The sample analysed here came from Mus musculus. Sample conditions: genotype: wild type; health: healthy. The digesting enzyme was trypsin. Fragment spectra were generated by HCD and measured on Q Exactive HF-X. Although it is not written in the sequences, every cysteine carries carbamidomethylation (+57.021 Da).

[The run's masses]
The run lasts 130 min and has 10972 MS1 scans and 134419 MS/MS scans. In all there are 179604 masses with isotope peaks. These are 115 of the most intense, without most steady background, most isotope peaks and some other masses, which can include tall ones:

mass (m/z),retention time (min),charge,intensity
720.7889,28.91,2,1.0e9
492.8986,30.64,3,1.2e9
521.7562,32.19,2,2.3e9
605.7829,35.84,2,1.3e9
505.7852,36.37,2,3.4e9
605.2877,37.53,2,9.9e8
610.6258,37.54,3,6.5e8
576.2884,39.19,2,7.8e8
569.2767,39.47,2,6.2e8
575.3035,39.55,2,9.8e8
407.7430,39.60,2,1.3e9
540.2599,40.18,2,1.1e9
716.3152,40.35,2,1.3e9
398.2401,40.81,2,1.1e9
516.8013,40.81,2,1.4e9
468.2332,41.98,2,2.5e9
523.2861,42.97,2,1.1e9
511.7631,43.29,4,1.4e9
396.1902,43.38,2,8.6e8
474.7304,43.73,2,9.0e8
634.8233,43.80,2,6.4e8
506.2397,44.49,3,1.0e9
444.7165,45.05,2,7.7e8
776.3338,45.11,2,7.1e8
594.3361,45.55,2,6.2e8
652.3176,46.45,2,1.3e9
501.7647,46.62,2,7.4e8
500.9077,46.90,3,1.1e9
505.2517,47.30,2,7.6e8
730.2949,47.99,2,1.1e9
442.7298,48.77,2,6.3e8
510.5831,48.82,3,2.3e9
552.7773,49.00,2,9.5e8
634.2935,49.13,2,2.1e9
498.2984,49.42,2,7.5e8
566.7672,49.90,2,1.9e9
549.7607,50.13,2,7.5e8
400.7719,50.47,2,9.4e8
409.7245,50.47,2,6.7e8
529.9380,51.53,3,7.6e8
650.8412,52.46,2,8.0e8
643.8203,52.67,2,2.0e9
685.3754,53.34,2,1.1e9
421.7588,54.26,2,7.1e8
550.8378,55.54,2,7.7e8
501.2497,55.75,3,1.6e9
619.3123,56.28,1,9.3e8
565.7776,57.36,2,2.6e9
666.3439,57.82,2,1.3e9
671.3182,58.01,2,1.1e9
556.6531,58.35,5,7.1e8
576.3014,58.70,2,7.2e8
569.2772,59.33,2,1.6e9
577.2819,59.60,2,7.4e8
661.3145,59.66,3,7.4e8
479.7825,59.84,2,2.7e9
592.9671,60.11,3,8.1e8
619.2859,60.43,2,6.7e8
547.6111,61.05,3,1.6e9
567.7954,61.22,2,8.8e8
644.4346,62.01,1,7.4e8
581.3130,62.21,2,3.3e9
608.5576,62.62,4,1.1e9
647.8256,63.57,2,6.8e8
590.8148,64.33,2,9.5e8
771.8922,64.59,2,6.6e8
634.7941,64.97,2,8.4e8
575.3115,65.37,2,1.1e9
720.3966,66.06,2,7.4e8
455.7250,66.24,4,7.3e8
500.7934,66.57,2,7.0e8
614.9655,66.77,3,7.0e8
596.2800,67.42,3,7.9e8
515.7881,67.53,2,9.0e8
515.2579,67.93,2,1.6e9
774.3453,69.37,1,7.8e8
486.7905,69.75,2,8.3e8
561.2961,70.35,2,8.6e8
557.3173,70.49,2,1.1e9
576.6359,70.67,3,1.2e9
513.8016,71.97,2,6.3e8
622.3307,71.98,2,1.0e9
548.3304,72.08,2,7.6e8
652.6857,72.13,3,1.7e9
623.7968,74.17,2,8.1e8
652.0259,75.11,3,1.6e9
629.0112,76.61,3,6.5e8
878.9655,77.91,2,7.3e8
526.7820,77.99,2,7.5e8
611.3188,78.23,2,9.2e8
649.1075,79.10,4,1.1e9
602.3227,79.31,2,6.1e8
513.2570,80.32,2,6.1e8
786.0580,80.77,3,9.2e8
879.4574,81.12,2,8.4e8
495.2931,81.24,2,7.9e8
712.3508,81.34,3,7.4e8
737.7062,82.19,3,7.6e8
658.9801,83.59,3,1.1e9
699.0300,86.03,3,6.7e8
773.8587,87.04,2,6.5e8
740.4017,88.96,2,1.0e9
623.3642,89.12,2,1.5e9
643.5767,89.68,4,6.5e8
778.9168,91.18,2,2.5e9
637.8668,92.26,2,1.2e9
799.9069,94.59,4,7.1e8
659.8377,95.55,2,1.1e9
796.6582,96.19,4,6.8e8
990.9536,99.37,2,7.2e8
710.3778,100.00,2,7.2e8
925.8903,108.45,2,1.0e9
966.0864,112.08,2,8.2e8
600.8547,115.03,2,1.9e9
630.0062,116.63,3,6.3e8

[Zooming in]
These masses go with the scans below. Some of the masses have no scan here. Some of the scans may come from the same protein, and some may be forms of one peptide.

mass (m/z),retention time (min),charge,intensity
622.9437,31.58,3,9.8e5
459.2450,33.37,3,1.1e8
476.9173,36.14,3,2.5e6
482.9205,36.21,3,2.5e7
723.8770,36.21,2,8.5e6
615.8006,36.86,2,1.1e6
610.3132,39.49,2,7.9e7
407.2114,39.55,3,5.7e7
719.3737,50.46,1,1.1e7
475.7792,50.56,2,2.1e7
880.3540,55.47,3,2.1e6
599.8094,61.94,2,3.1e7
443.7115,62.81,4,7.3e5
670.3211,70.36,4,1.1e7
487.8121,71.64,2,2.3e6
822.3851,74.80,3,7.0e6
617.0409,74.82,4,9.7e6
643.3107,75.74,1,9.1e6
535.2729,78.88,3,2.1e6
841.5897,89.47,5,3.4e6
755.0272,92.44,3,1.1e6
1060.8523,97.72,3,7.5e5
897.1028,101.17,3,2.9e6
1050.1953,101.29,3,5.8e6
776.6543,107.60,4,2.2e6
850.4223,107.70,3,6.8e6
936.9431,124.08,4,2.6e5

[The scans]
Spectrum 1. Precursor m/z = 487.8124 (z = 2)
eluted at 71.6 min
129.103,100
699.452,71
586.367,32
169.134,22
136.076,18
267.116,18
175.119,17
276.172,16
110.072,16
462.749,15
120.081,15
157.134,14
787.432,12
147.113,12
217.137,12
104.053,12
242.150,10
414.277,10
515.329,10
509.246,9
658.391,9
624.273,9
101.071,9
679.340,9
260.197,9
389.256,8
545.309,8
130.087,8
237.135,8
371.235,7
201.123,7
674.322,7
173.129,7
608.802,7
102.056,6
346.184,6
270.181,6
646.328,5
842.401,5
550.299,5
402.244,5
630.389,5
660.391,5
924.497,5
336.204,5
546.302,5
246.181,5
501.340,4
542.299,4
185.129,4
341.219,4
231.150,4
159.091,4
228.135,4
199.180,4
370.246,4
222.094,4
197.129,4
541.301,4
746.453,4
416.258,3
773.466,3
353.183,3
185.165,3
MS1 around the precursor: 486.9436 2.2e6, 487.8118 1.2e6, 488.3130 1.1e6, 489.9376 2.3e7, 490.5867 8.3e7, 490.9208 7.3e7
Peptide: FKLALINR, probability 0.99
Ion assignments:
y1 175.119
y3 402.244
y4 515.329
y5 586.367
y6 699.452
y7^2+ 414.277
b2 276.172
b3 389.256
LIN internal 341.219
imm. F 120.081

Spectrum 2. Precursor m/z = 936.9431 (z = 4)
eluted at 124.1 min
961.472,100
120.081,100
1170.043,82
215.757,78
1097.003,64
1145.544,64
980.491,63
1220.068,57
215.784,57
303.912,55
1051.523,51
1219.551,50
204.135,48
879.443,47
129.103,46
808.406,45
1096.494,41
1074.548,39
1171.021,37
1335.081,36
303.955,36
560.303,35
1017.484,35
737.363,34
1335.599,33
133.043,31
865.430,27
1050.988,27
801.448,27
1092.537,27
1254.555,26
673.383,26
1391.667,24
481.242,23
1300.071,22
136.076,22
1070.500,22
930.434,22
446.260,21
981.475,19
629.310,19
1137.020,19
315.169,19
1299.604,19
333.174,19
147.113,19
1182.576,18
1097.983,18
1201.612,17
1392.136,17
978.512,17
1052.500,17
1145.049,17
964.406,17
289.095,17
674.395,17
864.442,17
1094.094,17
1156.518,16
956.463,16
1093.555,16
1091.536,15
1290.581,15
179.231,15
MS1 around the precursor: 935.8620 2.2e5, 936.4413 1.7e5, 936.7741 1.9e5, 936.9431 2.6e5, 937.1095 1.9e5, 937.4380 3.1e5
Peptide: IDAGDRFLEALGFSWHDTCFVCAICQINLEGK as its M+2 isotope, probability 0.90
Ion assignments:
y1 147.113
y2 204.135
y3 333.174
y4 446.260
y5 560.303
y6 673.383
y7 801.448
y8 961.472
y8^2+ 481.242
y9 1074.548
b9 1017.484
b11 1201.612
b19^2+ 1096.494
b20^2+ 1170.043
b21^2+ 1219.551
b22^2+ 1299.604
b23^2+ 1335.081
b24^2+ 1391.667
y1-18 129.103
y3-18 315.169
b22-18^2+ 1290.581
imm. F 120.081
imm. C(cam) 133.043
b19^2+ isotope 1097.003

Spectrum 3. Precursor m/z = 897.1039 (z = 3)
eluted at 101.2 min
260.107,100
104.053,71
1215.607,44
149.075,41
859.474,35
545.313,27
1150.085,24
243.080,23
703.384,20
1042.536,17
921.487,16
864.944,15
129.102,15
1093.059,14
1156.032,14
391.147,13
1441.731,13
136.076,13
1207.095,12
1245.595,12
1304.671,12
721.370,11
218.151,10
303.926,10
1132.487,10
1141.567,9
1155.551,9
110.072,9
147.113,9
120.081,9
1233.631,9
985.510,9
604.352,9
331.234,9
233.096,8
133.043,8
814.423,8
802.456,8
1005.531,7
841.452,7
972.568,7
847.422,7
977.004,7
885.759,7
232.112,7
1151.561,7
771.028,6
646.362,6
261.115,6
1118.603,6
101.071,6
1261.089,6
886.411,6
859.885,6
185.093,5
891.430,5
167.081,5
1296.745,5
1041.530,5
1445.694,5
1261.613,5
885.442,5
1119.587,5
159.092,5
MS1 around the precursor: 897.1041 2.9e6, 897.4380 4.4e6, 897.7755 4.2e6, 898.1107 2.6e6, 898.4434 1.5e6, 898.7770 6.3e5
Peptide: MQMNTNQLTSVHADLCQLCLLAK, probability 0.99
Ion assignments:
y1 147.113
y2 218.151
y3 331.234
y5 604.352
y8 1005.531
y9 1118.603
y10 1233.631
y11 1304.671
y12 1441.731
y12^2+ 721.370
y14^2+ 814.423
y15^2+ 864.944
y16^2+ 921.487
y17^2+ 985.510
y18^2+ 1042.536
y19^2+ 1093.059
y20^2+ 1150.085
y21^2+ 1215.607
b2 260.107
b3 391.147
y1-18 129.102
y17-17^2+ 977.004
y20-17^2+ 1141.567
y21-17^2+ 1207.095
b2-17 243.080
b10-17 1132.487
a2 232.112
parent-17^3+ 891.430
imm. Q 101.071
imm. M 104.053
imm. H 110.072
imm. C(cam) 133.043

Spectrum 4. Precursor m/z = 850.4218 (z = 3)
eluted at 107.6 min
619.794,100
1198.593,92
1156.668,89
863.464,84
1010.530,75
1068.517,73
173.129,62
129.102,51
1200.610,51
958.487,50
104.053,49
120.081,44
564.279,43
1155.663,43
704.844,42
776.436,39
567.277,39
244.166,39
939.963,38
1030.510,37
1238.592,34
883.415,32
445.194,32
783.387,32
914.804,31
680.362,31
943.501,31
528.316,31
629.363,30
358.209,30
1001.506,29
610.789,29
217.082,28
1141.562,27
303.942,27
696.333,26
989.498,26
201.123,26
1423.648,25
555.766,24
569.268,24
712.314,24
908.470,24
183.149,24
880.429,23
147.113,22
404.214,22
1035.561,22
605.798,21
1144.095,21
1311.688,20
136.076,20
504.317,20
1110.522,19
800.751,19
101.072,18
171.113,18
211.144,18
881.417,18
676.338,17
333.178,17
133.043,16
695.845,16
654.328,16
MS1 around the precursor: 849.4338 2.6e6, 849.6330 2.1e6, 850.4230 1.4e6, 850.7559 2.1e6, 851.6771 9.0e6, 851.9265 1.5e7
Peptide: TPGTWSHITEQIGMFSFTGLNPK, probability 0.99
Ion assignments:
y1 147.113
y2 244.166
y3 358.209
y5 528.316
y6 629.363
y7 776.436
y8 863.464
y9 1010.530
y10 1141.562
y11 1198.593
y12 1311.688
b8 880.429
b10 1110.522
b10^2+ 555.766
b11 1238.592
b11^2+ 619.794
b12^2+ 676.338
b13^2+ 704.844
y1-18 129.102
b11-18^2+ 610.789
b13-18^2+ 695.845
b13-17^2+ 696.333
a2 171.113
imm. Q 101.072
imm. M 104.053
imm. F 120.081

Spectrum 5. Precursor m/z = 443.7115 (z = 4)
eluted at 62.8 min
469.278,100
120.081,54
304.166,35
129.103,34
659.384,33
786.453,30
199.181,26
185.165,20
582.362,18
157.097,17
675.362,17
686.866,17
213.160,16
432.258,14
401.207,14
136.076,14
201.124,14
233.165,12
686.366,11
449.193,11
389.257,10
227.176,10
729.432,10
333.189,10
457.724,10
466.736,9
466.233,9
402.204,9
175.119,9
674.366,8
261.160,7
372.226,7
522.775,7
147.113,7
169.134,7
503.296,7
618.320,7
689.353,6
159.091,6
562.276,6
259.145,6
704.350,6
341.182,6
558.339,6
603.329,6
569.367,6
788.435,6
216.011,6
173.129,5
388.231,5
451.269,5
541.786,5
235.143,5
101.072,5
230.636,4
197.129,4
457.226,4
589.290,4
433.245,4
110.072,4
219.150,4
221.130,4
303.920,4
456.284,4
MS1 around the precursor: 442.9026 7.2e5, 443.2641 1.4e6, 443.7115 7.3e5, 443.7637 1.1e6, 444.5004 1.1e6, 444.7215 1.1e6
Peptide: DIRPYCYWDAEKR, probability 0.90
Ion assignments:
y1 175.119
y3 432.258
y4 503.296
y5 618.320
a2 201.124
imm. Y 136.076
imm. W 159.091
Apparently also in the isolation window: VGFLPPAGK (2+), giving y1 147.113, b2 157.097, b3 304.166, y4 372.226, y5 469.278, y6 582.362, y7 729.432, y8 786.453

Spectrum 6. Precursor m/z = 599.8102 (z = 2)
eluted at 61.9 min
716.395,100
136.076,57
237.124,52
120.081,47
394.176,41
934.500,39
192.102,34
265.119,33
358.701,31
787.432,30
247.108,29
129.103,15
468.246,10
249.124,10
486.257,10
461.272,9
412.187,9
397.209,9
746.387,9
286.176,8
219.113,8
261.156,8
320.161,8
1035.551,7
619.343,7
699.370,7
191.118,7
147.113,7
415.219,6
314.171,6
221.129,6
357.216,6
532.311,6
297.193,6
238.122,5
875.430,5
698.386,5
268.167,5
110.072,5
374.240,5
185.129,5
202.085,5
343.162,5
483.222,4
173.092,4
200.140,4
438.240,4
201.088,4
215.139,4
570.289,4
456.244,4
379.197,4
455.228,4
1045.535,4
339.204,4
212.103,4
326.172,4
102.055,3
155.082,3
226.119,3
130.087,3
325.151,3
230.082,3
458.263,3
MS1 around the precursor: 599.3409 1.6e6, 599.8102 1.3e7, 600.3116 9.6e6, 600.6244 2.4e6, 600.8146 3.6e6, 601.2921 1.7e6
Peptide: YTFAPSASLNK, probability 0.99
Ion assignments:
y1 147.113
y2 261.156
y3 374.240
y4 461.272
y5 532.311
y6 619.343
y7 716.395
y7^2+ 358.701
y8 787.432
y9 934.500
y10 1035.551
b2 265.119
b3 412.187
b4 483.222
y1-18 129.103
y1-17 130.087
y3-17 357.216
y7-18 698.386
y7-17 699.370
b2-18 247.108
b3-18 394.176
a2 237.124
a4 455.228
FA-28 internal 191.118
FA internal 219.113
TF-28 internal 221.129
TF internal 249.124
TFA internal 320.161
PSAS internal 343.162
PSASL internal 456.244
PSASLN internal 570.289
imm. F 120.081
imm. Y 136.076

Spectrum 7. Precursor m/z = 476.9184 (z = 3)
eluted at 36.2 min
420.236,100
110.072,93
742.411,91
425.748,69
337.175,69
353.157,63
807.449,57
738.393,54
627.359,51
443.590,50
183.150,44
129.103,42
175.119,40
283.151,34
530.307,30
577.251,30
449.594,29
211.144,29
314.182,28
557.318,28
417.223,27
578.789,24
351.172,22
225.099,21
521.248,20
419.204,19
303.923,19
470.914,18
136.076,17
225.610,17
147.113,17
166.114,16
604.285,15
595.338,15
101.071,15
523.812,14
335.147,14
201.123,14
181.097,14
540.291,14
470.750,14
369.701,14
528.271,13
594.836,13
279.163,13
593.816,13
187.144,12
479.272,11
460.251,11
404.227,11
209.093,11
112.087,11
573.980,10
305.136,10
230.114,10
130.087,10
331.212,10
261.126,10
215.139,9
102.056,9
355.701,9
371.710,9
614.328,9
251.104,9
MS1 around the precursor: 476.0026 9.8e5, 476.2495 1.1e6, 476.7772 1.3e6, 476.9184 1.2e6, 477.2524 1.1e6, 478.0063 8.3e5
Peptide: HSQPATPT[Dehydrated]PLQNR, probability 0.90
Ion assignments:
y1 175.119
y3 417.223
y4 530.307
y5 627.359
y5^2+ 314.182
y6^2+ 355.701
y7 807.449
y7^2+ 404.227
b2 225.099
b3 353.157
b4^2+ 225.610
b5 521.248
b5^2+ 261.126
y11-18^2+ 593.816
b3-18 335.147
b6-18 604.285
b7-18^2+ 351.172
parent-18^3+ 470.914
imm. Q 101.071
imm. H 110.072
imm. R-17 112.087

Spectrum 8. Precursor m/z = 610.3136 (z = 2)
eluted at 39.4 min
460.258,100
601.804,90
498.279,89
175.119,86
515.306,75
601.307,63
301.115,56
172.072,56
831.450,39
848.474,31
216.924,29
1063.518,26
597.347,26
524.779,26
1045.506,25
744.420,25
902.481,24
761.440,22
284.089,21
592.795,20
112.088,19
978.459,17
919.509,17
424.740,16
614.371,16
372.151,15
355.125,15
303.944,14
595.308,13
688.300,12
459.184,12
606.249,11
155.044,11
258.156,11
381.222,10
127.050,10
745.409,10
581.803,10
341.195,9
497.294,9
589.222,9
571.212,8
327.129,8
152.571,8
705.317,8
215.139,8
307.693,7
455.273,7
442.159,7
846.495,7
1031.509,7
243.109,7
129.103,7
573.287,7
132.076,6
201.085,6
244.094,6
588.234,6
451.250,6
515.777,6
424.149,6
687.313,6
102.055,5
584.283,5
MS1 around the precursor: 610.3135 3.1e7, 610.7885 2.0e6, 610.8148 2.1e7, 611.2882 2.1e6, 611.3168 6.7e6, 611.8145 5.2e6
Peptide: GNEASFVPSRR, probability 0.99
Ion assignments:
y1 175.119
y4 515.306
y5 614.371
y5^2+ 307.693
y6 761.440
y6^2+ 381.222
y7 848.474
y7^2+ 424.740
y8 919.509
y8^2+ 460.258
y9^2+ 524.779
y10^2+ 581.803
b2 172.072
b3 301.115
b4 372.151
b5 459.184
b6 606.249
b7 705.317
b10 1045.506
y4-18 497.294
y4-17 498.279
y5-17 597.347
y6-17 744.420
y7-17 831.450
y8-17 902.481
y8-18^2+ 451.250
y9-18^2+ 515.777
y10-17^2+ 573.287
b2-17 155.044
b3-17 284.089
b4-17 355.125
b5-17 442.159
b6-18 588.234
b6-17 589.222
b7-18 687.313
b7-17 688.300
parent-18^2+ 601.307
parent-17^2+ 601.804
EA internal 201.085
NE internal 244.094
PSR internal 341.195
imm. E 102.055
imm. R-17 112.088

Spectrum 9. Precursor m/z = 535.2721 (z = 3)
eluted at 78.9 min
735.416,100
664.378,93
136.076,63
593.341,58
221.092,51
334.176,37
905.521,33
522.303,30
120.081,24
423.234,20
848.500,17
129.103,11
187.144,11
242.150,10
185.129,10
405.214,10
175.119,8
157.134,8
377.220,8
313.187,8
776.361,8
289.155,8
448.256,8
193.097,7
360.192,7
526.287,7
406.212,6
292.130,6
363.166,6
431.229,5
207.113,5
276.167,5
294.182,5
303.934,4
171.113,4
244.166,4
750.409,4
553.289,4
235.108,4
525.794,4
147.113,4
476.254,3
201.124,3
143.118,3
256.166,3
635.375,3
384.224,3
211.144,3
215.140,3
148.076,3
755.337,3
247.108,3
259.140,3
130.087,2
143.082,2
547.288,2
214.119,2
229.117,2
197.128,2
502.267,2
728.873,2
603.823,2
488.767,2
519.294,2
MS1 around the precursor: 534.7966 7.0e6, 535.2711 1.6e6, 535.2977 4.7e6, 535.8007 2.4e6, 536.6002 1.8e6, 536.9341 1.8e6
Peptide: FSYKDNVDLVEFK, probability 0.99
Ion assignments:
y1 147.113
y2 294.182
y5 635.375
y6 750.409
y10^2+ 603.823
y12^2+ 728.873
b2 235.108
b6 755.337
y1-18 129.103
y1-17 130.087
y3-18 405.214
a2 207.113
imm. F 120.081
imm. Y 136.076

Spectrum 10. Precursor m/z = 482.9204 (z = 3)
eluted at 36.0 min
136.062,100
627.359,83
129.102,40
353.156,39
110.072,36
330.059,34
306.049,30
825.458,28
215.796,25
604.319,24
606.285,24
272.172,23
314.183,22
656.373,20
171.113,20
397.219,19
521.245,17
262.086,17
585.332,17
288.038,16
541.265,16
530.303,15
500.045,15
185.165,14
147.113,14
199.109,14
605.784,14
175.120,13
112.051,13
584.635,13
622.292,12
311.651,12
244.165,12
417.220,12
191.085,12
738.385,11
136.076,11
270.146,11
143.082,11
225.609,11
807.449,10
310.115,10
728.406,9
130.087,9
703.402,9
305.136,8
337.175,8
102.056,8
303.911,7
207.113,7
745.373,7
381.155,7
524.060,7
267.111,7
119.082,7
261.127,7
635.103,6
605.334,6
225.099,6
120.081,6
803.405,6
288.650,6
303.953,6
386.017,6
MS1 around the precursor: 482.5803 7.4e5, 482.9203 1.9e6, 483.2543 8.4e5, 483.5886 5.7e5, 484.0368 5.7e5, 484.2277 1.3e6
Relative to scan 7, this peptide measures about 18.01 Da heavier. Recurring here: scan 7's b4^2+, b5, b5^2+, y1, y3, y4, y5 and y5^2+. Shifted by that mass: that scan's y7 to 825.458.
Peptide: HSQPATPTPLQNR, probability 0.99
Ion assignments:
y1 175.120
y3 417.220
y4 530.303
y5 627.359
y5^2+ 314.183
y6 728.406
y7 825.458
b2 225.099
b3 353.156
b4^2+ 225.609
b5 521.245
b5^2+ 261.127
b6 622.292
b6^2+ 311.651
y7-18 807.449
PAT internal 270.146
imm. H 110.072

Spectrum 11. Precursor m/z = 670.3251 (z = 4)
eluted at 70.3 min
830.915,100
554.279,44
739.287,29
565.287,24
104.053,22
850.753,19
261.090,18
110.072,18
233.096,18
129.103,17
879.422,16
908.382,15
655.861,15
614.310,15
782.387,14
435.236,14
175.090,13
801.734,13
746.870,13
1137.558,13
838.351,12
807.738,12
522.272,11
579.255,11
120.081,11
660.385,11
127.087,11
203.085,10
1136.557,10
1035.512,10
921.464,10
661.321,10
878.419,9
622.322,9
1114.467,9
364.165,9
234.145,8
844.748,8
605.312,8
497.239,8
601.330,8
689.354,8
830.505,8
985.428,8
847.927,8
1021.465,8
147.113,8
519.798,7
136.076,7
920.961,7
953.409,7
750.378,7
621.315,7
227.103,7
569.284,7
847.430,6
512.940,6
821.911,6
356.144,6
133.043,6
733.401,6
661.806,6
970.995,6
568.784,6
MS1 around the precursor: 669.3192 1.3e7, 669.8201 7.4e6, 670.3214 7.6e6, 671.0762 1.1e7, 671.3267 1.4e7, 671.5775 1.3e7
Peptide: GRYLVALGHAYHPEEFVCSQCGK, probability 0.90
Ion assignments:
y1 147.113
y3 364.165
y5 579.255
y6 739.287
y7 838.351
y8 985.428
y9 1114.467
y16^2+ 953.409
b6 660.385
b10^2+ 519.798
b11^2+ 601.330
b14^3+ 522.272
b15^2+ 847.430
b15^3+ 565.287
b16^2+ 920.961
b16^3+ 614.310
y1-18 129.103
PEE internal 356.144
imm. H 110.072
imm. F 120.081
imm. C(cam) 133.043
imm. Y 136.076
b15^2+ isotope 847.927
b16^2+ isotope 921.464

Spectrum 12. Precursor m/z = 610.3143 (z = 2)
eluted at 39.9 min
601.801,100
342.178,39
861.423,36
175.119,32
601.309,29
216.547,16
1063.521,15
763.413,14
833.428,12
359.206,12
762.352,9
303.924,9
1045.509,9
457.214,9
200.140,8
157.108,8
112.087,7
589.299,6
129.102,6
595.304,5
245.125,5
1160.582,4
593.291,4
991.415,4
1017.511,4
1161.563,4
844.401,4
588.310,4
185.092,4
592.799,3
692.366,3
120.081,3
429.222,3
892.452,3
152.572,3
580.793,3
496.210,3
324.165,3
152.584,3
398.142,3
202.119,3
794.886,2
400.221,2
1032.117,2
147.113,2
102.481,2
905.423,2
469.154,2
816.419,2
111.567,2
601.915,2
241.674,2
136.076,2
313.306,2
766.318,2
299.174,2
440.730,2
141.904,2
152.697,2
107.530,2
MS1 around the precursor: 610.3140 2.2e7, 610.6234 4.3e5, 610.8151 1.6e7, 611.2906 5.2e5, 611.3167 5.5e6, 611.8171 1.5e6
Peptide: RGNEASFVPSR, probability 0.99
Ion assignments:
y1 175.119
y3 359.206
y6 692.366
y7 763.413
y8 892.452
y10 1063.521
b4 457.214
b7 762.352
b8 861.423
b10 1045.509
y1-18 157.108
y2-17 245.125
y3-17 342.178
y5-17 588.310
b8-17 844.401
a4 429.222
a8 833.428
a10 1017.511
parent-18^2+ 601.309
parent-17^2+ 601.801
PS internal 185.092
imm. R-17 112.087
imm. F 120.081

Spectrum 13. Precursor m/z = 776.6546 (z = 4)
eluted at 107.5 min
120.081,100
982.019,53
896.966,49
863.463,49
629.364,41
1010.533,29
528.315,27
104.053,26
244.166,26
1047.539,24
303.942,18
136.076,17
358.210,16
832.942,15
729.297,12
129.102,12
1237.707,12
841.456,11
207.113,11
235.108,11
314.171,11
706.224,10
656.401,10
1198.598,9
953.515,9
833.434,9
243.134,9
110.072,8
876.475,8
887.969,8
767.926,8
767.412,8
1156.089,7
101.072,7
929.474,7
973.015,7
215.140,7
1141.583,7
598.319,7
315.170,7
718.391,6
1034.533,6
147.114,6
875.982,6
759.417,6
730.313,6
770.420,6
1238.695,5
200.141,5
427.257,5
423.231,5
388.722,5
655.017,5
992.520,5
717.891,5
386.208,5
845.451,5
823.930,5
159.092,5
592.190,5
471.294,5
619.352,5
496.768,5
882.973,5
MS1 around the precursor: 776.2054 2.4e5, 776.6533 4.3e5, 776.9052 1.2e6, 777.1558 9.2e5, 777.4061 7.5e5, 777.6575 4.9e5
Against scan 4, the neutral mass is about 554.35 Da heavier. The peaks in common include scan 4's y2, y3, y5, y6, y8, y9, y10 and y11. Moved by the same mass, divided by the ion's charge: that scan's b10^2+ to 832.942 (b15^2+ here), b11^2+ to 896.966 (b16^2+ here), b12^2+ to 953.515 (b17^2+ here), b13^2+ to 982.019 (b18^2+ here).
Peptide: LEALKTPGTWSHITEQIGMFSFTGLNPK, probability 0.99
Ion assignments:
y1 147.114
y2 244.166
y3 358.210
y4 471.294
y5 528.315
y6 629.364
y7^2+ 388.722
y8 863.463
y9 1010.533
y10 1141.583
y11 1198.598
b2 243.134
b3 314.171
b4 427.257
b6 656.401
b13^2+ 717.891
b15^2+ 832.942
b16^2+ 896.966
b16^3+ 598.319
b17^2+ 953.515
b18^2+ 982.019
b18^3+ 655.017
b19^2+ 1047.539
y1-18 129.102
y8-18 845.451
y8-18^2+ 423.231
y9-18 992.520
y9-18^2+ 496.768
b15-18^2+ 823.930
b16-18^2+ 887.969
b18-18^2+ 973.015
b21-17^2+ 1156.089
a2 215.140
FS-28 internal 207.113
FS internal 235.108
TGLN internal 386.208
imm. Q 101.072
imm. M 104.053
imm. H 110.072
imm. F 120.081
imm. W 159.092
b13^2+ isotope 718.391

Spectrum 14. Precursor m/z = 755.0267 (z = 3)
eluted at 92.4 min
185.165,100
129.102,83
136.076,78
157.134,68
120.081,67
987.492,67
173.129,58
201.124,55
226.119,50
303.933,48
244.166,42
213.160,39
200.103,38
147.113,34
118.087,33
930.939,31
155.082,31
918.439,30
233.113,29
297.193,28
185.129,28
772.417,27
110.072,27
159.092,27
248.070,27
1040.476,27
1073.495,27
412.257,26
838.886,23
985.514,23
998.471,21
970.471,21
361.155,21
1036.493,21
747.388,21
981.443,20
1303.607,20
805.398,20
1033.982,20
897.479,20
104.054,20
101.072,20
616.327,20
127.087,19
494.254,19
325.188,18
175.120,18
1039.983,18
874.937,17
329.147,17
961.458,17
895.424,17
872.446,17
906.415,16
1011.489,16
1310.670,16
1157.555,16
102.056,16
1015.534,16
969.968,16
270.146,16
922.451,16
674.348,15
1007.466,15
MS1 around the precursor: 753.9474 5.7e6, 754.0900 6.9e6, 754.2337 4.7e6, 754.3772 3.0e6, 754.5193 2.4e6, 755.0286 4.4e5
Peptide: ALGGEDDLAKREDEFVDLGDV, probability 0.90
Ion assignments:
y1 118.087
y2 233.113
y16^2+ 918.439
y18^2+ 1011.489
y19^2+ 1039.983
b2 185.129
b10 970.471
b17^2+ 930.939
b18^2+ 987.492
b20^2+ 1073.495
b19-17^2+ 1007.466
a2 157.134
imm. E 102.056
imm. F 120.081
y19^2+ isotope 1040.476

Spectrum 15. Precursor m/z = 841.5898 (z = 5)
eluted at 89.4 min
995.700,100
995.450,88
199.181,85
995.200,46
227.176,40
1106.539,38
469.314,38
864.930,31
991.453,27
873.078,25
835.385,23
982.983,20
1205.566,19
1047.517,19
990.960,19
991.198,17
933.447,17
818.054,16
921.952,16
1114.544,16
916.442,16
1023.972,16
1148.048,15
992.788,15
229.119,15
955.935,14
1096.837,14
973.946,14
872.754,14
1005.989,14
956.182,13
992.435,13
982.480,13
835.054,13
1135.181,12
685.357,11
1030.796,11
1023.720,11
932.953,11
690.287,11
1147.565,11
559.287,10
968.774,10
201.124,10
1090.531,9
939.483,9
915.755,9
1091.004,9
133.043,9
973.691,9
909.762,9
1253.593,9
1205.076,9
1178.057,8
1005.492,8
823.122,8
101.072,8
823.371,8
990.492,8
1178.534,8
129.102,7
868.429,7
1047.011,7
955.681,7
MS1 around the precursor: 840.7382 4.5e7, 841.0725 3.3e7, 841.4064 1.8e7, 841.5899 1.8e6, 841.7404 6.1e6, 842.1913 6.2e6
Peptide: ILSACEKNPTDACQLNYDMHNPFDICAASYRPIYR, probability 0.90
Ion assignments:
y11^2+ 685.357
y14^2+ 864.930
y15^2+ 921.952
y16^2+ 990.492
y20^3+ 835.054
y21^3+ 872.754
y23^3+ 968.774
y24^3+ 992.435
y25^3+ 1030.796
y27^3+ 1096.837
b2 227.176
b8 916.442
b10 1114.544
y17-18^2+ 1047.011
a2 199.181
imm. Q 101.072
imm. C(cam) 133.043
y20^3+ isotope 835.385

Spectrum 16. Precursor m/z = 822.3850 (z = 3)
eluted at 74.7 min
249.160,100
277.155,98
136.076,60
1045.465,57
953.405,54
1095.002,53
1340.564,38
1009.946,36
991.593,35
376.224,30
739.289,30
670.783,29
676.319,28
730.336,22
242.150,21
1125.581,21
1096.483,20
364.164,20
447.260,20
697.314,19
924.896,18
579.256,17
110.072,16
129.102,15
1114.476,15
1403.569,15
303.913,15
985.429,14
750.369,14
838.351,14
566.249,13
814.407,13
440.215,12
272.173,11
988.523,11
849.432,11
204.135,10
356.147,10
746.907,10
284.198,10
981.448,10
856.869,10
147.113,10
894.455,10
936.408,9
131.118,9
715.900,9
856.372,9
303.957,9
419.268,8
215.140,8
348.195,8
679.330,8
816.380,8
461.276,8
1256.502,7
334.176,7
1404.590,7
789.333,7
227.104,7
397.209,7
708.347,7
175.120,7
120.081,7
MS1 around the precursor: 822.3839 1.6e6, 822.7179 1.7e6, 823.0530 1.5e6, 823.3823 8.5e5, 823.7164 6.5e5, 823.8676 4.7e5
Relative to scan 11, this peptide measures about 213.14 Da lighter. The peaks in common include scan 11's y1, y3, y5, y6, y7, y8, y9 and y16^2+. Shifted by that mass, divided by the ion's charge: that scan's b16^2+ to 814.407 (b14^2+ here).
Peptide: YLVALGHAYHPEEFVCSQCGK, probability 0.99
Ion assignments:
y1 147.113
y2 204.135
y3 364.164
y5 579.256
y6 739.289
y7 838.351
y8 985.429
y9 1114.476
y11 1340.564
y11^2+ 670.783
y14^2+ 856.372
y15^2+ 924.896
y16^2+ 953.405
y17^2+ 1009.946
y18^2+ 1045.465
y18^3+ 697.314
y19^2+ 1095.002
y19^3+ 730.336
b2 277.155
b3 376.224
b4 447.260
b9 988.523
b10 1125.581
b14^2+ 814.407
y1-18 129.102
a2 249.160
a4 419.268
parent-18^3+ 816.380
PE internal 227.104
ALG internal 242.150
LVA internal 284.198
PEE internal 356.147
imm. H 110.072
imm. F 120.081
imm. Y 136.076
y14^2+ isotope 856.869

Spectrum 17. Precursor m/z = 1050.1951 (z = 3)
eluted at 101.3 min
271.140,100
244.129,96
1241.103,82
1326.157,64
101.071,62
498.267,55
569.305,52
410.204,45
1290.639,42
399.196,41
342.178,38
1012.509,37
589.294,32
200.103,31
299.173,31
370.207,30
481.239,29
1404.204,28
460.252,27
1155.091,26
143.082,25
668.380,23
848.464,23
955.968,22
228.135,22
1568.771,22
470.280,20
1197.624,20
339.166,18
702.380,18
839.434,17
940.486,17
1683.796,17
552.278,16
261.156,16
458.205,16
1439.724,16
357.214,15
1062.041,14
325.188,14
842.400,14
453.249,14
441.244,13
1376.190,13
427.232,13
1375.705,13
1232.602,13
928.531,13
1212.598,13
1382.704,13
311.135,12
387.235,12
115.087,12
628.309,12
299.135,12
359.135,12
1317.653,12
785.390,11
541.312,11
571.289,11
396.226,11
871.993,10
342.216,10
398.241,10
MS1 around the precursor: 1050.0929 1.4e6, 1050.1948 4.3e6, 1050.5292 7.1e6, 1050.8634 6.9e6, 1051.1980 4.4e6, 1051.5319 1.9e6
Peptide: AAQAGVAVGDWVLNIDGENAGSLTHIEAQNK, probability 0.99
Ion assignments:
y2 261.156
y4 460.252
y5 589.294
y6 702.380
y7 839.434
y8 940.486
y11 1197.624
y13 1382.704
y15 1568.771
y16 1683.796
y16^2+ 842.400
y18^2+ 955.968
y19^2+ 1012.509
y20^2+ 1062.041
y21^2+ 1155.091
y22^2+ 1212.598
y23^2+ 1241.103
y24^2+ 1290.639
y25^2+ 1326.157
y26^2+ 1375.705
y27^2+ 1404.204
y28^2+ 1439.724
b2 143.082
b3 271.140
b4 342.178
b5 399.196
b6 498.267
b7 569.305
y2-17 244.129
y5-18 571.289
y23-17^2+ 1232.602
y25-17^2+ 1317.653
b6-17 481.239
b7-17 552.278
a2 115.087
a7 541.312
AQ internal 200.103
LN internal 228.135
AGVA internal 299.173
GDW internal 359.135
VGDW internal 458.205
imm. Q 101.071

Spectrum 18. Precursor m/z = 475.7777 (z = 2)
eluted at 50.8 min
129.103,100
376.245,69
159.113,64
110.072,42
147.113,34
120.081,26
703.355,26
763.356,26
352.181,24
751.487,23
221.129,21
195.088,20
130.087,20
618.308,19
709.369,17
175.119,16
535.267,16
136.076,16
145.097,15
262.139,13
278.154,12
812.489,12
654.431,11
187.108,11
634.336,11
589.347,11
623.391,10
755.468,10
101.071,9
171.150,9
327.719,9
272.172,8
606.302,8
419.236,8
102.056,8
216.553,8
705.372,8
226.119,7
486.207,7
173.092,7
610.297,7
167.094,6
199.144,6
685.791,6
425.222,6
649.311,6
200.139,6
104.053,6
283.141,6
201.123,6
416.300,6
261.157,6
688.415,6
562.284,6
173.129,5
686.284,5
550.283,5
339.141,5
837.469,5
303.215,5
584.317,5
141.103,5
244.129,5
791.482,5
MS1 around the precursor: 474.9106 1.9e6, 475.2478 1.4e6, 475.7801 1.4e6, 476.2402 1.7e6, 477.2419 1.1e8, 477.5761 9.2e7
Peptide: IKVWNYK, probability 0.85
Ion assignments:
y1 147.113
y4 610.297
y5 709.369
y6 837.469
y6^2+ 419.236
y1-18 129.103
y1-17 130.087
imm. Y 136.076

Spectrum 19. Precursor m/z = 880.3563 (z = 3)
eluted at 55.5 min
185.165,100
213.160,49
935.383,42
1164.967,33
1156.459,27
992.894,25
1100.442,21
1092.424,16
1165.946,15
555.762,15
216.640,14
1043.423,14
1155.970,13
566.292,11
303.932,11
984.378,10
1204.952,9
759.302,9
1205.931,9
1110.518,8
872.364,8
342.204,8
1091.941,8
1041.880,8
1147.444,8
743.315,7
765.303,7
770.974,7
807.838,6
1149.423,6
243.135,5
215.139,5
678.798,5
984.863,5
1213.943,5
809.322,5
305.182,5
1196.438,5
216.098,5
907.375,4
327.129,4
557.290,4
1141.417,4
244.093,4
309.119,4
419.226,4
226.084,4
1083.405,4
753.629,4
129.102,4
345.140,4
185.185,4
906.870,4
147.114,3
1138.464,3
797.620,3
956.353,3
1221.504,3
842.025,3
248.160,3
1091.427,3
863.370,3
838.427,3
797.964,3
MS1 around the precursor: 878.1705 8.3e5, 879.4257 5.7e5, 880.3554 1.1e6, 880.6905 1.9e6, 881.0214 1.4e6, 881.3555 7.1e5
Peptide: VIENTDGS[Phospho]EEEMDARDSDFNGTK, probability 0.99
Ion assignments:
y1 147.114
y2 248.160
y3 305.182
y4 419.226
y5 566.292
y10 1110.518
y10^2+ 555.762
y12^2+ 678.798
y13^2+ 743.315
y14^2+ 807.838
y15^2+ 872.364
y17^2+ 984.378
y18^2+ 1041.880
y19^2+ 1092.424
y20^2+ 1149.423
y21^2+ 1213.943
b2 213.160
b3 342.204
b5 557.290
b21^2+ 1196.438
y1-18 129.102
y15-18^2+ 863.370
y16-98^2+ 906.870
y17-98^2+ 935.383
y18-98^2+ 992.894
y19-98^2+ 1043.423
y19-18^2+ 1083.405
y20-98^2+ 1100.442
y21-98^2+ 1164.967
y21-18^2+ 1204.952
y22-98^2+ 1221.504
b21-98^2+ 1147.444
a2 185.165
IE-28 internal 215.139
NT internal 216.098
EN-18 internal 226.084
IE internal 243.135
EN internal 244.093
ENT-18 internal 327.129
ENT internal 345.140
y16-98^2+ isotope 907.375

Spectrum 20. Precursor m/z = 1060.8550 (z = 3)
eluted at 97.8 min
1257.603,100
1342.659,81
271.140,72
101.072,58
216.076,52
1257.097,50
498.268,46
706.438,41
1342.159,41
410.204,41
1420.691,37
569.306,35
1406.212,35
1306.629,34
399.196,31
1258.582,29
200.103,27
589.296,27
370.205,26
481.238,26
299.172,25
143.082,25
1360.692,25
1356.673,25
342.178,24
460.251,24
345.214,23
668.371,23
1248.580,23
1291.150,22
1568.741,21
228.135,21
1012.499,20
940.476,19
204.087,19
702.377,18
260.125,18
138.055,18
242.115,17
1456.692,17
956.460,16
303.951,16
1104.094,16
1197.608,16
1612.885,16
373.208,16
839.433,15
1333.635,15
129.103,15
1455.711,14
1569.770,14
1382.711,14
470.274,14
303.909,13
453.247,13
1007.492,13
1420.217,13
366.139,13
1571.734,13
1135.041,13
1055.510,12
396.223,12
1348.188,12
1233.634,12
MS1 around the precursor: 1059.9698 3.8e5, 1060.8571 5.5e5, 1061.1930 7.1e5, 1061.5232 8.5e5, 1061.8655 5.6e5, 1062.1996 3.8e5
Compared with scan 17, this peptide measures about 31.98 Da heavier. The peaks in common include that scan's y5, y6, y7, y8, y11, y13, y15 and y19^2+. Moved by the same mass, divided by the ion's charge: scan 17's y23^2+ to 1257.097, y24^2+ to 1306.629, y25^2+ to 1342.159, y27^2+ to 1420.217, y28^2+ to 1455.711.
Peptide: AAQAGVAVGDW[Dioxidation]VLNIDGENAGSLTHIEAQNK, probability 0.85
Ion assignments:
y4 460.251
y5 589.296
y6 702.377
y7 839.433
y8 940.476
y11 1197.608
y13 1382.711
y15 1568.741
y19^2+ 1012.499
y23^2+ 1257.097
y24^2+ 1306.629
y25^2+ 1342.159
y27^2+ 1420.217
y28^2+ 1455.711
b2 143.082
b3 271.140
b4 342.178
b5 399.196
b6 498.268
b7 569.306
b8 668.371
y1-18 129.103
y23-17^2+ 1248.580
y25-17^2+ 1333.635
b6-17 481.238
a6 470.274
AGV internal 228.135
AGVA internal 299.172
imm. Q 101.072
y23^2+ isotope 1257.603
y25^2+ isotope 1342.659

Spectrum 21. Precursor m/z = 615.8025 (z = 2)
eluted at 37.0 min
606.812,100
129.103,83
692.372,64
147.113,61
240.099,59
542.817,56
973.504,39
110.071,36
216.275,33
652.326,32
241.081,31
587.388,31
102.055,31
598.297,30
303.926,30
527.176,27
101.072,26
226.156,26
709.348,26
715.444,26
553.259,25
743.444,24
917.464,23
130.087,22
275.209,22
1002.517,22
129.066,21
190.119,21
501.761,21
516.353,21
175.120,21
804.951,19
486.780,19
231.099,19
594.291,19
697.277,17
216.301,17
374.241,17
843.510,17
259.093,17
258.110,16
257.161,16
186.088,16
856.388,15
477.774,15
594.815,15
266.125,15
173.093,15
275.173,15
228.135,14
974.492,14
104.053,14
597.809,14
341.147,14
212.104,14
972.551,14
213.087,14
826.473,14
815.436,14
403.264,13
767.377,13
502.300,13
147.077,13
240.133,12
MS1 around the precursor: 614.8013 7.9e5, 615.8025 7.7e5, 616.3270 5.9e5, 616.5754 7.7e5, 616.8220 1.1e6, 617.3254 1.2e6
Peptide: EQDDGALQVQK, probability 0.99
Ion assignments:
y1 147.113
y2 275.173
y3 374.241
y4 502.300
y7 743.444
y9 973.504
b2 258.110
y1-18 129.103
y1-17 130.087
y2-18 257.161
b2-18 240.099
b2-17 241.081
b5-18 527.176
a1 102.055
imm. Q 101.072

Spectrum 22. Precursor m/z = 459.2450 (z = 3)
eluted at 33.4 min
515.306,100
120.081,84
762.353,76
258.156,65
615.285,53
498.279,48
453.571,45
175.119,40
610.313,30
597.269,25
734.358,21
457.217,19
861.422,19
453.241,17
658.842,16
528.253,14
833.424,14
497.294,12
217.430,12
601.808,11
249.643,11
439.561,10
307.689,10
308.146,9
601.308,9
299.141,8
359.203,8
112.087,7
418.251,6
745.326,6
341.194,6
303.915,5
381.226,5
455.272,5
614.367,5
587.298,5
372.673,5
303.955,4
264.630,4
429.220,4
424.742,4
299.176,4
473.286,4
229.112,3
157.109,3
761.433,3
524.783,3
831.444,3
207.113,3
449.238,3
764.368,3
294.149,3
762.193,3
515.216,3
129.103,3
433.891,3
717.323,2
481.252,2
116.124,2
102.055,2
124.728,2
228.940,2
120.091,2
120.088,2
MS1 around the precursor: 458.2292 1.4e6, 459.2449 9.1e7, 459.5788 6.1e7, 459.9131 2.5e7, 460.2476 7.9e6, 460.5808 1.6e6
Compared with scan 12, the neutral mass is about 156.10 Da heavier. Shared peaks include that scan's b4, b7, b8 and y1. Shifted by that mass: that scan's y3 to 515.306 (y4 here).
Peptide: RGNEASFVPSRR, probability 0.99
Ion assignments:
y1 175.119
y3 418.251
y4 515.306
y4^2+ 258.156
y5^2+ 307.689
y6^2+ 381.226
y7^2+ 424.742
y9^2+ 524.783
y11^2+ 610.313
b4 457.217
b4^2+ 229.112
b5 528.253
b5^2+ 264.630
b6 615.285
b6^2+ 308.146
b7 762.353
b8 861.422
b11^2+ 601.308
y1-18 157.109
y4-18 497.294
y4-17 498.279
y4-17^2+ 249.643
y5-17^2+ 299.176
y7-17 831.444
b6-18 597.269
b6-18^2+ 299.141
b7-17 745.326
b7-18^2+ 372.673
a4 429.220
a7 734.358
a8 833.424
parent-18^3+ 453.241
parent-17^3+ 453.571
PSR internal 341.194
imm. E 102.055
imm. R-17 112.087
imm. F 120.081
b11^2+ isotope 601.808

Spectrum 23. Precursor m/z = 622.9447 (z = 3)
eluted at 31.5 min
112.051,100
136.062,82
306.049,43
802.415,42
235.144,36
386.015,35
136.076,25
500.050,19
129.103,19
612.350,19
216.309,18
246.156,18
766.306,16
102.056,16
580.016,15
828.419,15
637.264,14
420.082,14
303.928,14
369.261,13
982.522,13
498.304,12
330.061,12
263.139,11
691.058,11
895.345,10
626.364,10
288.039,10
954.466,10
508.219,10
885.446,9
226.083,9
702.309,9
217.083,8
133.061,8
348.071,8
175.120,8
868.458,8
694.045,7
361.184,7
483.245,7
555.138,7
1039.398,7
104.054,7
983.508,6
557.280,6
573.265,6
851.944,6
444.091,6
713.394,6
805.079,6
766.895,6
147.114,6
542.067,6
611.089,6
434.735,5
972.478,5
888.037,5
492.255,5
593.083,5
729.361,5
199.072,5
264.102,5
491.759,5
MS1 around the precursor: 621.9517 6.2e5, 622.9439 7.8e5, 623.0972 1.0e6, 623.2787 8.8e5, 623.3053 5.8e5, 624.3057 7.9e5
Peptide: RVIENTDGSEEEM[Oxidation]DAR, probability 0.99
Ion assignments:
y1 175.120
y2 246.156
y3 361.184
y4 508.219
y5 637.264
y6 766.306
y7 895.345
y9 1039.398
b3 369.261
b4 498.304
b5 612.350
b6 713.394
b7 828.419
b8 885.446
b9 972.478
y5-64 573.265
y6-64 702.309
b9-18 954.466
imm. E 102.056
imm. M 104.054

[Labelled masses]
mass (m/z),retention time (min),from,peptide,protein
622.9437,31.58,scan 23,RVIENTDGSEEEM[Oxidation]DAR,Myh11
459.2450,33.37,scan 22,RGNEASFVPSRR,Myh11
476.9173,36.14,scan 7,HSQPATPT[Dehydrated]PLQNR,Pdlim7
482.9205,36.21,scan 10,HSQPATPTPLQNR,Pdlim7
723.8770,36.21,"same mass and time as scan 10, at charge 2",HSQPATPTPLQNR,Pdlim7
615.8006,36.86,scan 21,EQDDGALQVQK,Mtmr12
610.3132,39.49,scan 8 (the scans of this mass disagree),GNEASFVPSRR,Myh11
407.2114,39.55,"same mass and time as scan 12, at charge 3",RGNEASFVPSR,Myh11
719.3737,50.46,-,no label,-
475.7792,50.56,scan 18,IKVWNYK,Copa
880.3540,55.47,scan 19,VIENTDGS[Phospho]EEEMDARDSDFNGTK,Myh11
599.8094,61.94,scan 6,YTFAPSASLNK,Pdlim7
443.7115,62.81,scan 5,DIRPYCYWDAEKR,Got1
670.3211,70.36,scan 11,GRYLVALGHAYHPEEFVCSQCGK,Pdlim7
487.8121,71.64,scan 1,FKLALINR,Copa
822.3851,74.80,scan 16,YLVALGHAYHPEEFVCSQCGK,Pdlim7
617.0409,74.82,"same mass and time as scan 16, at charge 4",YLVALGHAYHPEEFVCSQCGK,Pdlim7
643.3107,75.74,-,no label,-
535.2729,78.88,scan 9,FSYKDNVDLVEFK,Nat2
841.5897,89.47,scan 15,ILSACEKNPTDACQLNYDMHNPFDICAASYRPIYR,Copa
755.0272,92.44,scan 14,ALGGEDDLAKREDEFVDLGDV,Mtmr12
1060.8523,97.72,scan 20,AAQAGVAVGDW[Dioxidation]VLNIDGENAGSLTHIEAQNK,Pdlim7
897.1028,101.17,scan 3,MQMNTNQLTSVHADLCQLCLLAK,Cops3
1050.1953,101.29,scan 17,AAQAGVAVGDWVLNIDGENAGSLTHIEAQNK,Pdlim7
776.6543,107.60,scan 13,LEALKTPGTWSHITEQIGMFSFTGLNPK,Got1
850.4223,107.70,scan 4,TPGTWSHITEQIGMFSFTGLNPK,Got1
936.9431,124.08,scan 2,IDAGDRFLEALGFSWHDTCFVCAICQINLEGK as its M+2 isotope,Pdlim7

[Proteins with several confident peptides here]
- Scans 1, 15 and 18: 3 peptides of Coatomer subunit alpha (Copa, Q8CIE6). These scans cover residues 75-81, 599-606 and 1144-1178 of its 1224 residues.
- Scans 2, 6, 7, 10, 11, 16, 17 and 20: 6 peptides of PDZ and LIM domain protein 7 (Pdlim7, Q3TJD7). These scans cover residues 39-69, 104-114, 246-258, 291-313 and 407-438 of its 457 residues.
- Scans 4, 5 and 13: 3 peptides of Aspartate aminotransferase, cytoplasmic (Got1, P05201). These scans cover residues 155-167 and 342-369 of its 413 residues.
- Scans 8, 12, 19, 22 and 23: 5 peptides of Myosin-11 (Myh11, O08638). These scans cover residues 1930-1941 and 1946-1969 of its 1972 residues.
- Scans 14 and 21: 2 peptides of Myotubularin-related protein 12 (Mtmr12, Q80TA6). These scans cover residues 284-294 and 727-747 of its 747 residues.